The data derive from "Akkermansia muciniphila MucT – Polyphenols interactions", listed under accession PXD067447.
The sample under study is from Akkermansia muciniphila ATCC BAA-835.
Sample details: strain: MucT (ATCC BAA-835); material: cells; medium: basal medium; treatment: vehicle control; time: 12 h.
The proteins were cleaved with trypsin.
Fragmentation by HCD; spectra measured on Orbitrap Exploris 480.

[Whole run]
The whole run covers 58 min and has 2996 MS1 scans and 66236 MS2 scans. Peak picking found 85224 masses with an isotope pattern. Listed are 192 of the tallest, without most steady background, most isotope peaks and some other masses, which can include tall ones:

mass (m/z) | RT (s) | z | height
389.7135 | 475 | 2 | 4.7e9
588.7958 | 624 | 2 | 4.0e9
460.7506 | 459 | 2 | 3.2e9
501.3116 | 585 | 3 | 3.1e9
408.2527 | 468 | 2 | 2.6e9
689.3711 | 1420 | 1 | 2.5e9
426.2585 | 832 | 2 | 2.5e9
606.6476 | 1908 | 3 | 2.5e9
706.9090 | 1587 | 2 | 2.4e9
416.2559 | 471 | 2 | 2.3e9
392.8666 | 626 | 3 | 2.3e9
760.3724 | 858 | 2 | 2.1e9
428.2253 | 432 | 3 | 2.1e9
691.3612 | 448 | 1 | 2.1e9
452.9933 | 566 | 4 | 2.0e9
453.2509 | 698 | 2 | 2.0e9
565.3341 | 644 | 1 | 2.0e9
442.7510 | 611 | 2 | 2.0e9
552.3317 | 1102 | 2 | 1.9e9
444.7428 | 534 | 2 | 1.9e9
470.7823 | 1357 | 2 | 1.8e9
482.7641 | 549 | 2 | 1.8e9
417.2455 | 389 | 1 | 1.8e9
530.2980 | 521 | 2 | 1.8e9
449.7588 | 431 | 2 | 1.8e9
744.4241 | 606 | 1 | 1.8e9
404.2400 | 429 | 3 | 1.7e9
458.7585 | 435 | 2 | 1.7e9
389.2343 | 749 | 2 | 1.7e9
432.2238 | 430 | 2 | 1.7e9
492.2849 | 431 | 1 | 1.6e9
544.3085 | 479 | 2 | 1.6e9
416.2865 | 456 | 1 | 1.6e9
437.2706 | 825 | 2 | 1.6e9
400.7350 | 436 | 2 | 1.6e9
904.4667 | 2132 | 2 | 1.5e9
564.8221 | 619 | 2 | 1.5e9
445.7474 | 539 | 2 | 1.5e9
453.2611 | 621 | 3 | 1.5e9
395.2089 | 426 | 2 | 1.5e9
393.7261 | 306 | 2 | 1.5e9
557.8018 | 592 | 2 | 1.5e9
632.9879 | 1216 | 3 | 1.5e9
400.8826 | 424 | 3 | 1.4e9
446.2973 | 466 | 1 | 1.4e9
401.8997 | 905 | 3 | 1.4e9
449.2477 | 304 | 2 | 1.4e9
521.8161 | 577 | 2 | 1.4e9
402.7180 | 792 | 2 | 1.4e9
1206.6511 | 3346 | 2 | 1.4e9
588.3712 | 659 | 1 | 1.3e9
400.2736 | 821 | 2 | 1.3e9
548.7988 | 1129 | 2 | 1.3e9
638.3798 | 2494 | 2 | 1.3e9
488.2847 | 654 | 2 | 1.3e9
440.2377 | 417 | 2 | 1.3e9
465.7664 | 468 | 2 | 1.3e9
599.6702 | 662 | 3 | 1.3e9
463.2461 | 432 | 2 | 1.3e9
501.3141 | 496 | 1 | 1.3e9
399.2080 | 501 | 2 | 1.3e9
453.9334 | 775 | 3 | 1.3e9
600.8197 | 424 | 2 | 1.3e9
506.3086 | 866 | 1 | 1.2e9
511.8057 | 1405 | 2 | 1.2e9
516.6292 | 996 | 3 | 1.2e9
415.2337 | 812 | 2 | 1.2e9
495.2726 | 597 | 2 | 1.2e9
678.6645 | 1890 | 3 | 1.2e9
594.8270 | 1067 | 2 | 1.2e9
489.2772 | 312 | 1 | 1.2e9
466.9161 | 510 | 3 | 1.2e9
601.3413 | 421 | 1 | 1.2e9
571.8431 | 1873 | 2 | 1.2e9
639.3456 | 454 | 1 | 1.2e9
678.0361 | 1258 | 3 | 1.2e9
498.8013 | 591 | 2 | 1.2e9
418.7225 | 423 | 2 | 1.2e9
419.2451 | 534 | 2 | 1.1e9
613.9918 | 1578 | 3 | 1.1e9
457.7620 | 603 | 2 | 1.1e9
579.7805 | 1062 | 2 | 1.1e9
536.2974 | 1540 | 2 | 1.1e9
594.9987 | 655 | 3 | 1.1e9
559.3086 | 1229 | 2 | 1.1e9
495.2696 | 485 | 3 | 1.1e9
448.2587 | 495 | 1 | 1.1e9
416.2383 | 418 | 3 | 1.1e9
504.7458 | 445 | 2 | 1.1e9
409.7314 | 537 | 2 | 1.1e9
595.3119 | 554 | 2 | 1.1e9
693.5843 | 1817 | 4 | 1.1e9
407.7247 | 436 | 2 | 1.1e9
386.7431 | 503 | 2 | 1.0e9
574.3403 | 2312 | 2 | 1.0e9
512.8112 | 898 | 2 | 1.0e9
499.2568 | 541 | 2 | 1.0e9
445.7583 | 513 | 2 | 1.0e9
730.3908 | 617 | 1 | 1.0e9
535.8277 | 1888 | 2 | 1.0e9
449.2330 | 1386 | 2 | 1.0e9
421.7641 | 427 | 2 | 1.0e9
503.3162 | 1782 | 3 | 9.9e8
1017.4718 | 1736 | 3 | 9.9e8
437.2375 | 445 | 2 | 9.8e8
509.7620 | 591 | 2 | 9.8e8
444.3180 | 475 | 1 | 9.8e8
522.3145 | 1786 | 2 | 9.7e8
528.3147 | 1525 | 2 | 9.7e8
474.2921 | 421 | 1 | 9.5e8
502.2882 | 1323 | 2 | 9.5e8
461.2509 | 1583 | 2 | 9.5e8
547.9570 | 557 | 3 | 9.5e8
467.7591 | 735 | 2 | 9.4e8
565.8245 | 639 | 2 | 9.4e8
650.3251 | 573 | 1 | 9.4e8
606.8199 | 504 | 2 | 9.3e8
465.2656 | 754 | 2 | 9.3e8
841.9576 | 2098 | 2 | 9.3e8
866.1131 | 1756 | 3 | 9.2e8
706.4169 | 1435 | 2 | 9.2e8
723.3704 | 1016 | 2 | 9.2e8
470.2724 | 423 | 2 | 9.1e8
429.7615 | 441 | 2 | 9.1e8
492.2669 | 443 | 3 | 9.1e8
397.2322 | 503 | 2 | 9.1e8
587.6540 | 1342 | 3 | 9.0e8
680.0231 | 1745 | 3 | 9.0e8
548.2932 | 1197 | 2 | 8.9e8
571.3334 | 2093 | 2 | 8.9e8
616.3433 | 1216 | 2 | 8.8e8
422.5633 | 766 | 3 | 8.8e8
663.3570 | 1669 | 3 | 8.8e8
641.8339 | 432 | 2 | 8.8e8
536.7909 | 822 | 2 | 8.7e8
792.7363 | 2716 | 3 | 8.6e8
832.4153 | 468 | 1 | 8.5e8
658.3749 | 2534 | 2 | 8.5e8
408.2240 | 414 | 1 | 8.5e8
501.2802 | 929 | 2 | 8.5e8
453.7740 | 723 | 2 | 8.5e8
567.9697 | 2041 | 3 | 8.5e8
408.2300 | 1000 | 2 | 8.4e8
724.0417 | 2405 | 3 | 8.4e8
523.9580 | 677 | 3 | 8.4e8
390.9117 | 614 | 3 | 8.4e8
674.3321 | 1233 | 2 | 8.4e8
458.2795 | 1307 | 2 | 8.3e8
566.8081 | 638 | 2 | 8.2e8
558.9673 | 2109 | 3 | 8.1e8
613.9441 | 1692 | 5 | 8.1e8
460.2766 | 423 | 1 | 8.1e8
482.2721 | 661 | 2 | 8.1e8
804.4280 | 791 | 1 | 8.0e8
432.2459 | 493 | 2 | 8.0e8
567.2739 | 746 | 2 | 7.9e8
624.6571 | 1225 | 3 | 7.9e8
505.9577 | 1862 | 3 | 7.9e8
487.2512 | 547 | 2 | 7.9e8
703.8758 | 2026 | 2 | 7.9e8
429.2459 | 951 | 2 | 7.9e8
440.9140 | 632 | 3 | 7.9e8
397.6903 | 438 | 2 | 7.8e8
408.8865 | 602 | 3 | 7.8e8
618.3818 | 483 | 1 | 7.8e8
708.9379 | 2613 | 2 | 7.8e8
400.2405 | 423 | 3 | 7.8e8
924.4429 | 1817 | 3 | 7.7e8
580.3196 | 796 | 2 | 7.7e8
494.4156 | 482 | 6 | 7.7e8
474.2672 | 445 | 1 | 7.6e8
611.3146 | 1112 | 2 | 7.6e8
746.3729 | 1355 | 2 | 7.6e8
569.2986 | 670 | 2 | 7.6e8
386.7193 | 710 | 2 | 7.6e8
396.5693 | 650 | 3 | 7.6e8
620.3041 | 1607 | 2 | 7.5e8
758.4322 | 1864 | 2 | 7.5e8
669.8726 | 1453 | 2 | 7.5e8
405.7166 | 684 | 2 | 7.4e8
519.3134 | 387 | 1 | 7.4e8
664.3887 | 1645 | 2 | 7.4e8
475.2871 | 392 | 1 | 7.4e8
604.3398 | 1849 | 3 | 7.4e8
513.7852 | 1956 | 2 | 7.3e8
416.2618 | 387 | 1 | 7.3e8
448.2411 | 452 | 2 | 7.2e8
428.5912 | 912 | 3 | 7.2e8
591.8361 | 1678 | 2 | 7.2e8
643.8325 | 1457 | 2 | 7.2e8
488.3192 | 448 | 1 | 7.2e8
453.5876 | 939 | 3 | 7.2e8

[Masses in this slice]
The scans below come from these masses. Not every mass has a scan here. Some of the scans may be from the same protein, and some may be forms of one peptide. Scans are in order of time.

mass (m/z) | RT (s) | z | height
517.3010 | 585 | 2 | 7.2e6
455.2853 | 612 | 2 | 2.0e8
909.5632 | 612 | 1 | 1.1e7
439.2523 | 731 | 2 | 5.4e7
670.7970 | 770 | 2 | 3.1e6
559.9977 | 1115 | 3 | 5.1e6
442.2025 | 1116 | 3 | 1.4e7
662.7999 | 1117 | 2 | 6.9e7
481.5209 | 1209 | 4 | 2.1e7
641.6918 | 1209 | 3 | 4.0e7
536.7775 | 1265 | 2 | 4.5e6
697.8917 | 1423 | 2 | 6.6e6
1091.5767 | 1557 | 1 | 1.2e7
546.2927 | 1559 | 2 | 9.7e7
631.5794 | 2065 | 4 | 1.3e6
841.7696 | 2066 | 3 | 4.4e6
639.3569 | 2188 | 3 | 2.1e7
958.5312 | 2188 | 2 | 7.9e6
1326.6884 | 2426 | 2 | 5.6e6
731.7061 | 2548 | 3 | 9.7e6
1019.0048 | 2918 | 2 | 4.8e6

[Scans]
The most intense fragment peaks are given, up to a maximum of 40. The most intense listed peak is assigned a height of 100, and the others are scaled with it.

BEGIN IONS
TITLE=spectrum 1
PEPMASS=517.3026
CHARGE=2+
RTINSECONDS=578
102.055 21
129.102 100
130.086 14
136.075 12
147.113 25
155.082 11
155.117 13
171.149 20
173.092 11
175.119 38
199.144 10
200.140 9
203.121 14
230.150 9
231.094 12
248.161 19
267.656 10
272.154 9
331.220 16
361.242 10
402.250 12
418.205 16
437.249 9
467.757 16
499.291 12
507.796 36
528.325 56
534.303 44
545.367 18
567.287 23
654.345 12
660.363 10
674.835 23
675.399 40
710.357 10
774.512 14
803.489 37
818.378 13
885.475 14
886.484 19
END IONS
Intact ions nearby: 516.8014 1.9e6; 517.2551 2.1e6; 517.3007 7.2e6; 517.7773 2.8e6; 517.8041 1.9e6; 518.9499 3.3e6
Annotated peaks: 175.119 [y(1)]; 528.325 [y(4)]; 675.399 [y(5)]; 803.489 [y(6)]; 402.250 [y(6)++]; 203.121 [a(2)]; 331.220 [a(3)]
Candidates: {"VMKFPQKR": "90%"}
From: PDZ/DHR/GLGF domain protein (Amuc_0175, B2ULX5)
Looks chimeric with: EETKAILTK, 2+, precursor 516.80. Ions: 147.113 [y(1)]; 248.161 [y(2)]; 361.242 [y(3)]; 545.367 [y(5)]; 774.512 [y(7)]; 886.484 [b(8)]

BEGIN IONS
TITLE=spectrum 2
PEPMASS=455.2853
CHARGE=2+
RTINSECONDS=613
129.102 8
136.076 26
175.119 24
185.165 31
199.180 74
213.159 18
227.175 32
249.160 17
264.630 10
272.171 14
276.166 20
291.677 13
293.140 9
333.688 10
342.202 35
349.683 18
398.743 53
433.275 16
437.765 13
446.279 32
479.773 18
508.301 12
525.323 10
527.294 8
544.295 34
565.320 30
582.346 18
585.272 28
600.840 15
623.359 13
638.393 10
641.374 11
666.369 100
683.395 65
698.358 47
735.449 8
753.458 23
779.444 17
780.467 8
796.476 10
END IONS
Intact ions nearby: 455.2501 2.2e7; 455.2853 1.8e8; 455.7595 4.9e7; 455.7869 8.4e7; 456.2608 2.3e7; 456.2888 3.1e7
Annotated peaks: 175.119 [y(1)]; 272.171 [y(2)]; 525.323 [y(4)]; 582.346 [y(5)]; 291.677 [y(5)++]; 683.395 [y(6)]; 342.202 [y(6)++]; 796.476 [y(7)]; 398.743 [y(7)++]; 227.175 [b(2)]; 638.393 [b(6)]; 735.449 [b(7)]; 508.301 [y(4)-NH3]; 565.320 [y(5)-NH3]; 666.369 [y(6)-NH3]; 333.688 [y(6)-NH3++]; 779.444 [y(7)-NH3]; 199.180 [a(2)]; 446.279 [prec-H2O++]
Candidates: {"LLTGPRPR": "99%"}
From: PDZ/DHR/GLGF domain protein (Amuc_0175, B2ULX5)

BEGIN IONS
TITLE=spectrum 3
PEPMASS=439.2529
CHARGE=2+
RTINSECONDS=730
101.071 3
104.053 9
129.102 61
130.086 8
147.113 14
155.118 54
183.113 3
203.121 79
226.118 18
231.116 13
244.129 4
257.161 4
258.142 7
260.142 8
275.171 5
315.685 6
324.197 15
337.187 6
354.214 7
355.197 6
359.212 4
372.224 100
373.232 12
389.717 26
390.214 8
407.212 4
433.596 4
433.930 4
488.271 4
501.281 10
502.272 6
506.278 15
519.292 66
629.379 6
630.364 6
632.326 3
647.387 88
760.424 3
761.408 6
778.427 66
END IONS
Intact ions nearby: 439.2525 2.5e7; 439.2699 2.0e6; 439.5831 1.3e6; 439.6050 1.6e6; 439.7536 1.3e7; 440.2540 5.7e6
Against scan 1, this peptide measures about 156.10 Da lighter. Shifted by that mass, divided by the ion's charge: that scan's y(4) to 372.224 (y(3) here), y(5) to 519.292 (y(4) here), y(6) to 647.387 (y(5) here), y(6)++ to 324.197 (y(5)++ here).
Annotated peaks: 147.113 [y(1)]; 275.171 [y(2)]; 372.224 [y(3)]; 519.292 [y(4)]; 647.387 [y(5)]; 324.197 [y(5)++]; 778.427 [y(6)]; 389.717 [y(6)++]; 231.116 [b(2)]; 359.212 [b(3)]; 506.278 [b(4)]; 129.102 [y(1)-H2O]; 130.086 [y(1)-NH3]; 257.161 [y(2)-H2O]; 258.142 [y(2)-NH3]; 354.214 [y(3)-H2O]; 355.197 [y(3)-NH3]; 501.281 [y(4)-H2O]; 630.364 [y(5)-NH3]; 315.685 [y(5)-NH3++]; 761.408 [y(6)-NH3]; 488.271 [b(4)-H2O]; 203.121 [a(2)]; 226.118 [PQ internal]; 260.142 [MK internal]; 407.212 [MKF internal]; 101.071 [imm Q]; 104.053 [imm M]
Candidates: {"VMKFPQK": "99%"}
From: PDZ/DHR/GLGF domain protein (Amuc_0175, B2ULX5)

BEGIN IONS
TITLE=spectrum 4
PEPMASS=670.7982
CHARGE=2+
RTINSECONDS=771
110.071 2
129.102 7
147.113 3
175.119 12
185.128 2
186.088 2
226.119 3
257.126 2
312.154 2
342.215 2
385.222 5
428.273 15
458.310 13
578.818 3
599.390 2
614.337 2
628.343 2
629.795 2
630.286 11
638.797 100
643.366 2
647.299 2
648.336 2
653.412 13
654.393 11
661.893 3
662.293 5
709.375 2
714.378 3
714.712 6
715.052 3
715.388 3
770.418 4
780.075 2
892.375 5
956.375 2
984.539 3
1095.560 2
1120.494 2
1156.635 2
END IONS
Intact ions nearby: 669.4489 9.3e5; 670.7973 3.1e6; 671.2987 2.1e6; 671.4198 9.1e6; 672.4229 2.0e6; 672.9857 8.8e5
Annotated peaks: 175.119 [y(1)]; 956.375 [y(8)]; 385.222 [b(3)]; 647.299 [b(5)]; 892.375 [y(8)-CH4SO]; 1120.494 [y(10)-CH4SO]; 630.286 [b(5)-NH3]; 638.797 [prec-CH4SO++]; 662.293 [prec-NH3++]
Candidates: {"RLDMMNSM(+15.99)GNR": "80%", "RLDMM(+15.99)NSMGNR": "5%", "another sequence or form": "15%"}
From: PDZ/DHR/GLGF domain protein (Amuc_0175, B2ULX5)

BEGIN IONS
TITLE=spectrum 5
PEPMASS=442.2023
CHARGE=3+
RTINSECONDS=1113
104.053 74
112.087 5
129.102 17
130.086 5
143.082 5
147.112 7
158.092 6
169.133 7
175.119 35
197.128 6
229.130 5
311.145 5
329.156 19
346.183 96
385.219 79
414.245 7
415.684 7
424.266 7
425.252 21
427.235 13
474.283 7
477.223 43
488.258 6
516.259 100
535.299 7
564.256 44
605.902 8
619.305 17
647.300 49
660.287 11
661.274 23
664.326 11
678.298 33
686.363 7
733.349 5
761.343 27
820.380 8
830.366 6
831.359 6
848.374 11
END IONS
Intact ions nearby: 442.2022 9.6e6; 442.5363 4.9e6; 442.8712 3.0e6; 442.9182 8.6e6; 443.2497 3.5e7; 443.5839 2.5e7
Annotated peaks: 175.119 [y(1)]; 346.183 [y(3)]; 477.223 [y(4)]; 564.256 [y(5)]; 678.298 [y(6)]; 385.219 [b(3)]; 516.259 [b(4)]; 647.300 [b(5)]; 761.343 [b(6)]; 848.374 [b(7)]; 158.092 [y(1)-NH3]; 329.156 [y(3)-NH3]; 660.287 [y(6)-H2O]; 661.274 [y(6)-NH3]; 830.366 [b(7)-H2O]; 415.684 [b(7)-H2O++]; 619.305 [a(5)]; 733.349 [a(6)]; 820.380 [a(7)]; 104.053 [imm M]; 112.087 [imm R-NH3]
Candidates: {"RLDMMNSMGNR": "99%"}
From: PDZ/DHR/GLGF domain protein (Amuc_0175, B2ULX5)

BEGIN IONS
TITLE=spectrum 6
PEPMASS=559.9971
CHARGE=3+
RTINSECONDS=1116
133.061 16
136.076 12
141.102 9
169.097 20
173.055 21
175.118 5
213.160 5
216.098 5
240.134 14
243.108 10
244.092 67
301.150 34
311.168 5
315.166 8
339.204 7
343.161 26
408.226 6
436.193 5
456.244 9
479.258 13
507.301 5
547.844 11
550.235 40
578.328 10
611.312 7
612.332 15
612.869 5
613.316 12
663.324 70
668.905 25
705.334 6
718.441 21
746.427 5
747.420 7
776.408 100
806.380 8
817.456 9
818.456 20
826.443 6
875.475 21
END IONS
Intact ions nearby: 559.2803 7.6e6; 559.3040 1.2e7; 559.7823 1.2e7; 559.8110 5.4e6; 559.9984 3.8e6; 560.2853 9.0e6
Annotated peaks: 175.118 [y(1)]; 547.844 [y(10)++]; 668.905 [y(12)++]; 718.441 [y(13)++]; 243.108 [b(2)]
Candidates: {"NQVIEGKLLTGPRPR": "90%"}
From: PDZ/DHR/GLGF domain protein (Amuc_0175, B2ULX5)
Looks chimeric with: APAVPAAPAAPAN, 2+, precursor 559.30. Ions: 133.061 [y(1)]; 169.097 [b(2)]; 240.134 [b(3)]; 301.150 [y(3)]; 339.204 [b(4)]; 578.328 [b(7)]; 611.312 [y(7)]; 817.456 [b(10)]

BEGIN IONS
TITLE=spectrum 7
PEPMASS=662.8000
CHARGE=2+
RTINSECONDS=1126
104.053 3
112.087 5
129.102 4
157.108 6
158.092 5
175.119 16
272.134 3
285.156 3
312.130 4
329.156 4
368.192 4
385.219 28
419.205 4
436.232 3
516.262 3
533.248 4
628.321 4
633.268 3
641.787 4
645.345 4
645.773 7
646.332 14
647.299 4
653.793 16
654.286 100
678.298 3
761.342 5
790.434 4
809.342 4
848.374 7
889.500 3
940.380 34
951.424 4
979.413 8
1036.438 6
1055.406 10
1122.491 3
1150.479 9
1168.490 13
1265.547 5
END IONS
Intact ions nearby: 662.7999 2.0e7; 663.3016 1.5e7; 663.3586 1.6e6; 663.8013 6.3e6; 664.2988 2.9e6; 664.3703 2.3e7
The same neutral mass as scan 5, in a different charge state and at about the same time. Recurring here: that scan's b(3), b(4), b(5), b(6), b(7), y(1) and y(6).
Annotated peaks: 175.119 [y(1)]; 678.298 [y(6)]; 809.342 [y(7)]; 940.380 [y(8)]; 1055.406 [y(9)]; 1168.490 [y(10)]; 385.219 [b(3)]; 516.262 [b(4)]; 647.299 [b(5)]; 761.342 [b(6)]; 848.374 [b(7)]; 979.413 [b(8)]; 1036.438 [b(9)]; 1150.479 [b(10)]; 157.108 [y(1)-H2O]; 158.092 [y(1)-NH3]; 272.134 [y(2)-NH3]; 329.156 [y(3)-NH3]; 368.192 [b(3)-NH3]; 951.424 [a(8)]; 1122.491 [a(10)]; 653.793 [prec-H2O++]; 654.286 [prec-NH3++]; 104.053 [imm M]; 112.087 [imm R-NH3]
Candidates: {"RLDMMNSMGNR": "99%"}
From: PDZ/DHR/GLGF domain protein (Amuc_0175, B2ULX5)

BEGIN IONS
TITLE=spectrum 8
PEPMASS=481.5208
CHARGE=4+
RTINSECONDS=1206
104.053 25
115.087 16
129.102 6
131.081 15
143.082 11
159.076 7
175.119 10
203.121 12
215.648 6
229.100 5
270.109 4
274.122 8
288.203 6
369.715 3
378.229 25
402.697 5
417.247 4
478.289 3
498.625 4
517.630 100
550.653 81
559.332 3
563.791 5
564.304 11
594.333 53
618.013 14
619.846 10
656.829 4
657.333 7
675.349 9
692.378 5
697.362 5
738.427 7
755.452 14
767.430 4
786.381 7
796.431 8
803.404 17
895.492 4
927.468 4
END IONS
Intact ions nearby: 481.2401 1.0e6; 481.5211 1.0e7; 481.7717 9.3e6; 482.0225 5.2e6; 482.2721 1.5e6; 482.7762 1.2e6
Annotated peaks: 175.119 [y(1)]; 215.648 [y(3)++]; 559.332 [y(4)]; 755.452 [y(6)]; 378.229 [y(6)++]; 478.289 [y(8)++]; 619.846 [y(11)++]; 498.625 [y(13)+++]; 517.630 [y(14)+++]; 550.653 [y(15)+++]; 594.333 [y(16)+++]; 618.013 [y(17)+++]; 143.082 [b(2)]; 274.122 [b(3)]; 738.427 [y(6)-NH3]; 369.715 [y(6)-NH3++]; 767.430 [y(14)-NH3++]; 115.087 [a(2)]; 104.053 [imm M]
Candidates: {"AAMVGVRPGETVPVEVRR": "99%"}
From: PDZ/DHR/GLGF domain protein (Amuc_0175, B2ULX5)

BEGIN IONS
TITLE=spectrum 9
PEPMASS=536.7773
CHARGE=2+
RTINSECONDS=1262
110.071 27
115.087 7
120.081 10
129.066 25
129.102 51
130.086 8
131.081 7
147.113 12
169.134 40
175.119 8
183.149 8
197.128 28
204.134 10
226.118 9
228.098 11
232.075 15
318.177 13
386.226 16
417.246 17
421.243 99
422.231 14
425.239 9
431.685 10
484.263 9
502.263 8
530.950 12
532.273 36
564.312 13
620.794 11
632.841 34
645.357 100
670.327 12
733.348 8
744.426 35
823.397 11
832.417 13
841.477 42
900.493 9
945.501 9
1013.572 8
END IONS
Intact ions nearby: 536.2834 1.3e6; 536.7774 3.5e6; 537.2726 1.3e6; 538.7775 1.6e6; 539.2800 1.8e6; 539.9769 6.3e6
Annotated peaks: 147.113 [y(1)]; 204.134 [y(2)]; 318.177 [y(3)]; 417.246 [y(4)]; 532.273 [y(5)]; 645.357 [y(6)]; 744.426 [y(7)]; 841.477 [y(8)]; 421.243 [y(8)++]; 129.066 [b(2)]; 232.075 [b(3)]; 129.102 [y(1)-H2O]; 130.086 [y(1)-NH3]; 169.134 [PV-CO internal]; 197.128 [PV internal]; 425.239 [PVID internal]
Candidates: {"AGCPVIDVNGK": "99%"}
From: PDZ/DHR/GLGF domain protein (Amuc_0175, B2ULX5)

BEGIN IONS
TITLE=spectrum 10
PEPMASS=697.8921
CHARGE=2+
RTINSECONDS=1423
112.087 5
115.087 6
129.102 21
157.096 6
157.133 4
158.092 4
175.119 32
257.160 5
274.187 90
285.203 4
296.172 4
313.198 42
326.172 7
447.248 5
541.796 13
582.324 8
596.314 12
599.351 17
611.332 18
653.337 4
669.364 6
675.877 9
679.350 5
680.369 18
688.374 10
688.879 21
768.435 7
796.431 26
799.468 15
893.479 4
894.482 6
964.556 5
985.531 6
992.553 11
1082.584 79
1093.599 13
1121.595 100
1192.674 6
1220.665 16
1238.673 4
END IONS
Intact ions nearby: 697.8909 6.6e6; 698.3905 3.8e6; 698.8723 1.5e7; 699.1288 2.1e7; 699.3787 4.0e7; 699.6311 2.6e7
Annotated peaks: 175.119 [y(1)]; 274.187 [y(2)]; 599.351 [y(5)]; 799.468 [y(7)]; 985.531 [y(9)]; 1082.584 [y(10)]; 541.796 [y(10)++]; 157.096 [b(2)]; 313.198 [b(3)]; 596.314 [b(6)]; 796.431 [b(8)]; 893.479 [b(9)]; 447.248 [b(9)++]; 992.553 [b(10)]; 1121.595 [b(11)]; 1220.665 [b(12)]; 158.092 [y(1)-NH3]; 257.160 [y(2)-NH3]; 582.324 [y(5)-NH3]; 611.332 [y(11)-NH3++]; 296.172 [b(3)-NH3]; 679.350 [b(7)-H2O]; 129.102 [a(2)]; 285.203 [a(3)]; 768.435 [a(8)]; 964.556 [a(10)]; 1093.599 [a(11)]; 1192.674 [a(12)]; 688.879 [prec-H2O++]; 326.172 [PVE internal]; 112.087 [imm R-NH3]
Candidates: {"GVRPGETVPVEVR": "99%"}
From: PDZ/DHR/GLGF domain protein (Amuc_0175, B2ULX5)

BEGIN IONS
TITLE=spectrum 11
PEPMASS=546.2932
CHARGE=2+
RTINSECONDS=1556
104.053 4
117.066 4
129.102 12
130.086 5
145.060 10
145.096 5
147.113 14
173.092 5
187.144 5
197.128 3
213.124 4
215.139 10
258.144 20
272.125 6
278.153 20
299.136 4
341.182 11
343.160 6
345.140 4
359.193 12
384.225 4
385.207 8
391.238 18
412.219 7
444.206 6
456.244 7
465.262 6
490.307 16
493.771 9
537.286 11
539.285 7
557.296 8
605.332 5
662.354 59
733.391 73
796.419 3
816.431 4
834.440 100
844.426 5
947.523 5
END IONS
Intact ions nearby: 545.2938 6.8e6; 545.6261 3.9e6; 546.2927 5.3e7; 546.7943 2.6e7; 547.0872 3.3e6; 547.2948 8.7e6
Annotated peaks: 147.113 [y(1)]; 278.153 [y(2)]; 391.238 [y(3)]; 490.307 [y(4)]; 605.332 [y(5)]; 662.354 [y(6)]; 733.391 [y(7)]; 834.440 [y(8)]; 947.523 [y(9)]; 145.060 [b(2)]; 258.144 [b(3)]; 359.193 [b(4)]; 129.102 [y(1)-H2O]; 130.086 [y(1)-NH3]; 816.431 [y(8)-H2O]; 465.262 [y(9)-H2O++]; 493.771 [y(10)-H2O++]; 341.182 [b(4)-H2O]; 412.219 [b(5)-H2O]; 796.419 [b(9)-H2O]; 117.066 [a(2)]; 537.286 [prec-H2O++]; 145.096 [TA-CO internal]; 173.092 [TA internal]; 187.144 [LT-CO internal]; 197.128 [LT-H2O internal]; 215.139 [LT internal]; 272.125 [GDV internal]; 343.160 [AGDV internal]; 345.140 [TAGD internal]; 385.207 [GDVL internal]; 104.053 [imm M]
Candidates: {"SGLTAGDVLMK": "99%"}
From: PDZ/DHR/GLGF domain protein (Amuc_0175, B2ULX5)

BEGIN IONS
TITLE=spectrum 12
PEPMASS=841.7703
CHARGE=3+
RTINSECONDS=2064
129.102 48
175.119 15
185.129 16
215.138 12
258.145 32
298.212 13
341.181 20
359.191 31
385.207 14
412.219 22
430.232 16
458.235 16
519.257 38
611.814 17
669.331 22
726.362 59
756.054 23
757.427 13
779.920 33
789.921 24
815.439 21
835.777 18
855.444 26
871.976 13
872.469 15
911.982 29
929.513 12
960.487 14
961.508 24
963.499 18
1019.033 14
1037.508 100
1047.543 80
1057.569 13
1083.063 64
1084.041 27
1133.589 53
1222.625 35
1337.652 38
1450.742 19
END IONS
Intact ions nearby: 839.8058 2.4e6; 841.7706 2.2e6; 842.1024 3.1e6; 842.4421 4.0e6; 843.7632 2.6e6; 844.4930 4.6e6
Annotated peaks: 175.119 [y(1)]; 669.331 [y(5)]; 726.362 [y(6)]; 1037.508 [y(9)]; 519.257 [y(9)++]; 1222.625 [y(11)]; 611.814 [y(11)++]; 1337.652 [y(12)]; 1450.742 [y(13)]; 789.921 [y(14)++]; 855.444 [y(15)++]; 911.982 [y(16)++]; 961.508 [y(17)++]; 1019.033 [y(18)++]; 1047.543 [y(19)++]; 1083.063 [y(20)++]; 1133.589 [y(21)++]; 756.054 [y(21)+++]; 258.145 [b(3)]; 359.191 [b(4)]; 430.232 [b(5)]; 341.181 [b(4)-H2O]; 412.219 [b(5)-H2O]; 835.777 [prec-H2O+++]; 215.138 [LT internal]; 385.207 [GDVL internal]
Candidates: {"SGLTAGDVLMKLN(+0.98)GKPVDGMYSIR": "99%"}
From: PDZ/DHR/GLGF domain protein (Amuc_0175, B2ULX5)

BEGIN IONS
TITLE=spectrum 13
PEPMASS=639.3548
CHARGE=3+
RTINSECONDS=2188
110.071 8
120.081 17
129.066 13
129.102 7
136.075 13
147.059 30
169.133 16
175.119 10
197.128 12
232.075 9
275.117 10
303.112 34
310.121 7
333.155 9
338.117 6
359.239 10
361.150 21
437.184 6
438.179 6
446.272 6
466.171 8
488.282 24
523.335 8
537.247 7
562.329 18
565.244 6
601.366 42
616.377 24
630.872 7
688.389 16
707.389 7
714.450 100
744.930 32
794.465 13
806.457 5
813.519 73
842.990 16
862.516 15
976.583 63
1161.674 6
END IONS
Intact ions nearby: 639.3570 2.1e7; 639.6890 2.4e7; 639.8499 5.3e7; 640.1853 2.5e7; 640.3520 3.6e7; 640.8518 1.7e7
Against scan 9, the neutral mass is about 843.50 Da heavier. Recurring here: scan 9's b(2) and b(3). Shifted by that mass, divided by the ion's charge: that scan's y(3) to 1161.674 (y(11) here), y(8)++ to 842.990 (y(16)++ here).
Annotated peaks: 175.119 [y(1)]; 446.272 [y(4)]; 616.377 [y(6)]; 862.516 [y(8)]; 1161.674 [y(11)]; 630.872 [y(12)++]; 688.389 [y(13)++]; 744.930 [y(14)++]; 794.465 [y(15)++]; 842.990 [y(16)++]; 562.329 [y(16)+++]; 129.066 [b(2)]; 232.075 [b(3)]; 120.081 [imm F]
Candidates: {"AGCPVIDVNGKFVGLALSR": "99%"}
From: PDZ/DHR/GLGF domain protein (Amuc_0175, B2ULX5)

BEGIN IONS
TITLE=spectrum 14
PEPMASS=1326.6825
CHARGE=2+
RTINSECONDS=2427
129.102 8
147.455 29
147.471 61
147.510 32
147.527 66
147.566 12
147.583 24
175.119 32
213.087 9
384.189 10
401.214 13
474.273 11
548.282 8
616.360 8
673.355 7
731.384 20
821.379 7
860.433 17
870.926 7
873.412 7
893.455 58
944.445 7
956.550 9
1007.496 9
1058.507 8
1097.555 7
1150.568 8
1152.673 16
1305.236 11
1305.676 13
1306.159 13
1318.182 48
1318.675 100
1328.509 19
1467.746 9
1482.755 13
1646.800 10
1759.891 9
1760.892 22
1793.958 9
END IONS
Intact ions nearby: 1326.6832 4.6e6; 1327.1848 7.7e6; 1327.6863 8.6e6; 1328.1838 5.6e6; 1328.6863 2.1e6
Annotated peaks: 175.119 [y(1)]; 401.214 [y(3)]; 548.282 [y(4)]; 893.455 [y(7)]; 616.360 [b(5)]; 731.384 [b(6)]; 860.433 [b(7)]; 1007.496 [b(8)]; 1759.891 [b(15)]; 384.189 [y(3)-NH3]
Candidates: {"MSLKRDEFPLVIQSDMTLFPER": "90%"}
From: PDZ/DHR/GLGF domain protein (Amuc_0175, B2ULX5)

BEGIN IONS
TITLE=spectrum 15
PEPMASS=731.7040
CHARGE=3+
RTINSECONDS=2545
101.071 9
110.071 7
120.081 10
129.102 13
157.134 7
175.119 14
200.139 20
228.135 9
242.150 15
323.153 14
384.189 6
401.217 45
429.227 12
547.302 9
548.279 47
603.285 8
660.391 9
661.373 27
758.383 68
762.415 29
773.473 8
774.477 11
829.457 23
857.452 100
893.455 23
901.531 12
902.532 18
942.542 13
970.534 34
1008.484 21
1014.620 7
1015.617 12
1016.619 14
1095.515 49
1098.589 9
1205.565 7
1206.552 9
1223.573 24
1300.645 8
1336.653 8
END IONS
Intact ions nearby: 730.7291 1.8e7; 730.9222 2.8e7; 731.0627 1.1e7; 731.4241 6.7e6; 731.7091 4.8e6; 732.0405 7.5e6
Against scan 14, the neutral mass is about 459.26 Da lighter. Recurring here: scan 14's y(1), y(3), y(4) and y(7). Shifted by that mass: scan 14's b(15) to 1300.645 (b(11) here).
Annotated peaks: 175.119 [y(1)]; 401.217 [y(3)]; 548.279 [y(4)]; 661.373 [y(5)]; 762.415 [y(6)]; 893.455 [y(7)]; 1008.484 [y(8)]; 1095.515 [y(9)]; 1223.573 [y(10)]; 1336.653 [y(11)]; 323.153 [b(5)++]; 758.383 [b(6)]; 857.452 [b(7)]; 429.227 [b(7)++]; 970.534 [b(8)]; 1098.589 [b(9)]; 1300.645 [b(11)]; 384.189 [y(3)-NH3]; 1205.565 [y(10)-H2O]; 1206.552 [y(10)-NH3]; 603.285 [y(10)-H2O++]; 829.457 [a(7)]; 942.542 [a(8)]; 242.150 [IQ internal]; 101.071 [imm Q]; 120.081 [imm F]
Candidates: {"RDEFPLVIQSDMTLFPER": "99%"}
From: PDZ/DHR/GLGF domain protein (Amuc_0175, B2ULX5)

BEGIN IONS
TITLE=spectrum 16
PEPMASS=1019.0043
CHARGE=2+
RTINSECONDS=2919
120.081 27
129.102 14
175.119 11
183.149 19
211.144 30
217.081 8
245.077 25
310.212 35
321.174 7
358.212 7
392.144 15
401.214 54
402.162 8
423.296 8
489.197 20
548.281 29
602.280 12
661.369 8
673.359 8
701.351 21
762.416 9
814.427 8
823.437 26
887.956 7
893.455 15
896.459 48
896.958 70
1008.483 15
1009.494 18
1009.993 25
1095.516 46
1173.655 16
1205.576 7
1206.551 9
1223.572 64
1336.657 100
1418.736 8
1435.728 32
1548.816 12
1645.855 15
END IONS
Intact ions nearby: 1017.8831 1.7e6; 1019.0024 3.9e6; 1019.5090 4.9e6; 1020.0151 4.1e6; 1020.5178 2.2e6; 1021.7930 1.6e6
Compared with scan 15, the neutral mass is about 156.10 Da lighter. Recurring here: scan 15's y(4), y(5), y(6), y(7), y(8), y(9), y(10) and y(11). Shifted by that mass: that scan's b(6) to 602.280 (b(5) here), b(7) to 701.351 (b(6) here), b(8) to 814.427 (b(7) here).
Annotated peaks: 175.119 [y(1)]; 401.214 [y(3)]; 548.281 [y(4)]; 661.369 [y(5)]; 762.416 [y(6)]; 893.455 [y(7)]; 1008.483 [y(8)]; 1095.516 [y(9)]; 1223.572 [y(10)]; 1336.657 [y(11)]; 1435.728 [y(12)]; 1548.816 [y(13)]; 1645.855 [y(14)]; 823.437 [y(14)++]; 896.958 [y(15)++]; 245.077 [b(2)]; 392.144 [b(3)]; 489.197 [b(4)]; 602.280 [b(5)]; 701.351 [b(6)]; 814.427 [b(7)]; 1205.576 [y(10)-H2O]; 1206.551 [y(10)-NH3]; 887.956 [y(15)-H2O++]; 217.081 [a(2)]; 673.359 [a(6)]; 1009.993 [prec-H2O++]; 183.149 [PL-CO internal]; 211.144 [PL internal]; 310.212 [PLV internal]; 358.212 [FPL internal]; 423.296 [PLVI internal]; 120.081 [imm F]; 1009.494 [y(8) M+1]
Candidates: {"DEFPLVIQSDMTLFPER": "99%"}
From: PDZ/DHR/GLGF domain protein (Amuc_0175, B2ULX5)

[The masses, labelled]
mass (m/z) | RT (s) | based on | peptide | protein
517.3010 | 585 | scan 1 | VMKFPQKR | PDZ/DHR/GLGF domain protein (B2ULX5)
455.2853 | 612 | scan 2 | LLTGPRPR | PDZ/DHR/GLGF domain protein (B2ULX5)
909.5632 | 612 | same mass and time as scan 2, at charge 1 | LLTGPRPR | PDZ/DHR/GLGF domain protein (B2ULX5)
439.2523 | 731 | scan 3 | VMKFPQK | PDZ/DHR/GLGF domain protein (B2ULX5)
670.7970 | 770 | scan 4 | RLDMMNSM(+15.99)GNR (site uncertain) | PDZ/DHR/GLGF domain protein (B2ULX5)
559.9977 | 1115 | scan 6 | NQVIEGKLLTGPRPR | PDZ/DHR/GLGF domain protein (B2ULX5)
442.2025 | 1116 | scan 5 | RLDMMNSMGNR | PDZ/DHR/GLGF domain protein (B2ULX5)
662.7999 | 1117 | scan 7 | RLDMMNSMGNR | PDZ/DHR/GLGF domain protein (B2ULX5)
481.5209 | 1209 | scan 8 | AAMVGVRPGETVPVEVRR | PDZ/DHR/GLGF domain protein (B2ULX5)
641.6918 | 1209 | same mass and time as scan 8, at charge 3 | AAMVGVRPGETVPVEVRR | PDZ/DHR/GLGF domain protein (B2ULX5)
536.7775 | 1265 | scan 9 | AGCPVIDVNGK | PDZ/DHR/GLGF domain protein (B2ULX5)
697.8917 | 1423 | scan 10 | GVRPGETVPVEVR | PDZ/DHR/GLGF domain protein (B2ULX5)
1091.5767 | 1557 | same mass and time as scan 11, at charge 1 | SGLTAGDVLMK | PDZ/DHR/GLGF domain protein (B2ULX5)
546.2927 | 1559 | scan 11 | SGLTAGDVLMK | PDZ/DHR/GLGF domain protein (B2ULX5)
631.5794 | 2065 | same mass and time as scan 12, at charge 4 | SGLTAGDVLMKLN(+0.98)GKPVDGMYSIR | PDZ/DHR/GLGF domain protein (B2ULX5)
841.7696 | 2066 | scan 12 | SGLTAGDVLMKLN(+0.98)GKPVDGMYSIR | PDZ/DHR/GLGF domain protein (B2ULX5)
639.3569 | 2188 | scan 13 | AGCPVIDVNGKFVGLALSR | PDZ/DHR/GLGF domain protein (B2ULX5)
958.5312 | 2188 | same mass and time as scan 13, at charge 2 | AGCPVIDVNGKFVGLALSR | PDZ/DHR/GLGF domain protein (B2ULX5)
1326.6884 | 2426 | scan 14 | MSLKRDEFPLVIQSDMTLFPER | PDZ/DHR/GLGF domain protein (B2ULX5)
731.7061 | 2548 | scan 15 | RDEFPLVIQSDMTLFPER | PDZ/DHR/GLGF domain protein (B2ULX5)
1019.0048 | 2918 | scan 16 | DEFPLVIQSDMTLFPER | PDZ/DHR/GLGF domain protein (B2ULX5)

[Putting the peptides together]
- Scans 1, 2, 3, 4, 5, 6, 7, 8, 9, 10, 11, 12, 13, 14, 15 and 16: 14 peptides of PDZ/DHR/GLGF domain protein (Amuc_0175, B2ULX5). These scans cover residues 202-243 and 245-318 of its 390 residues.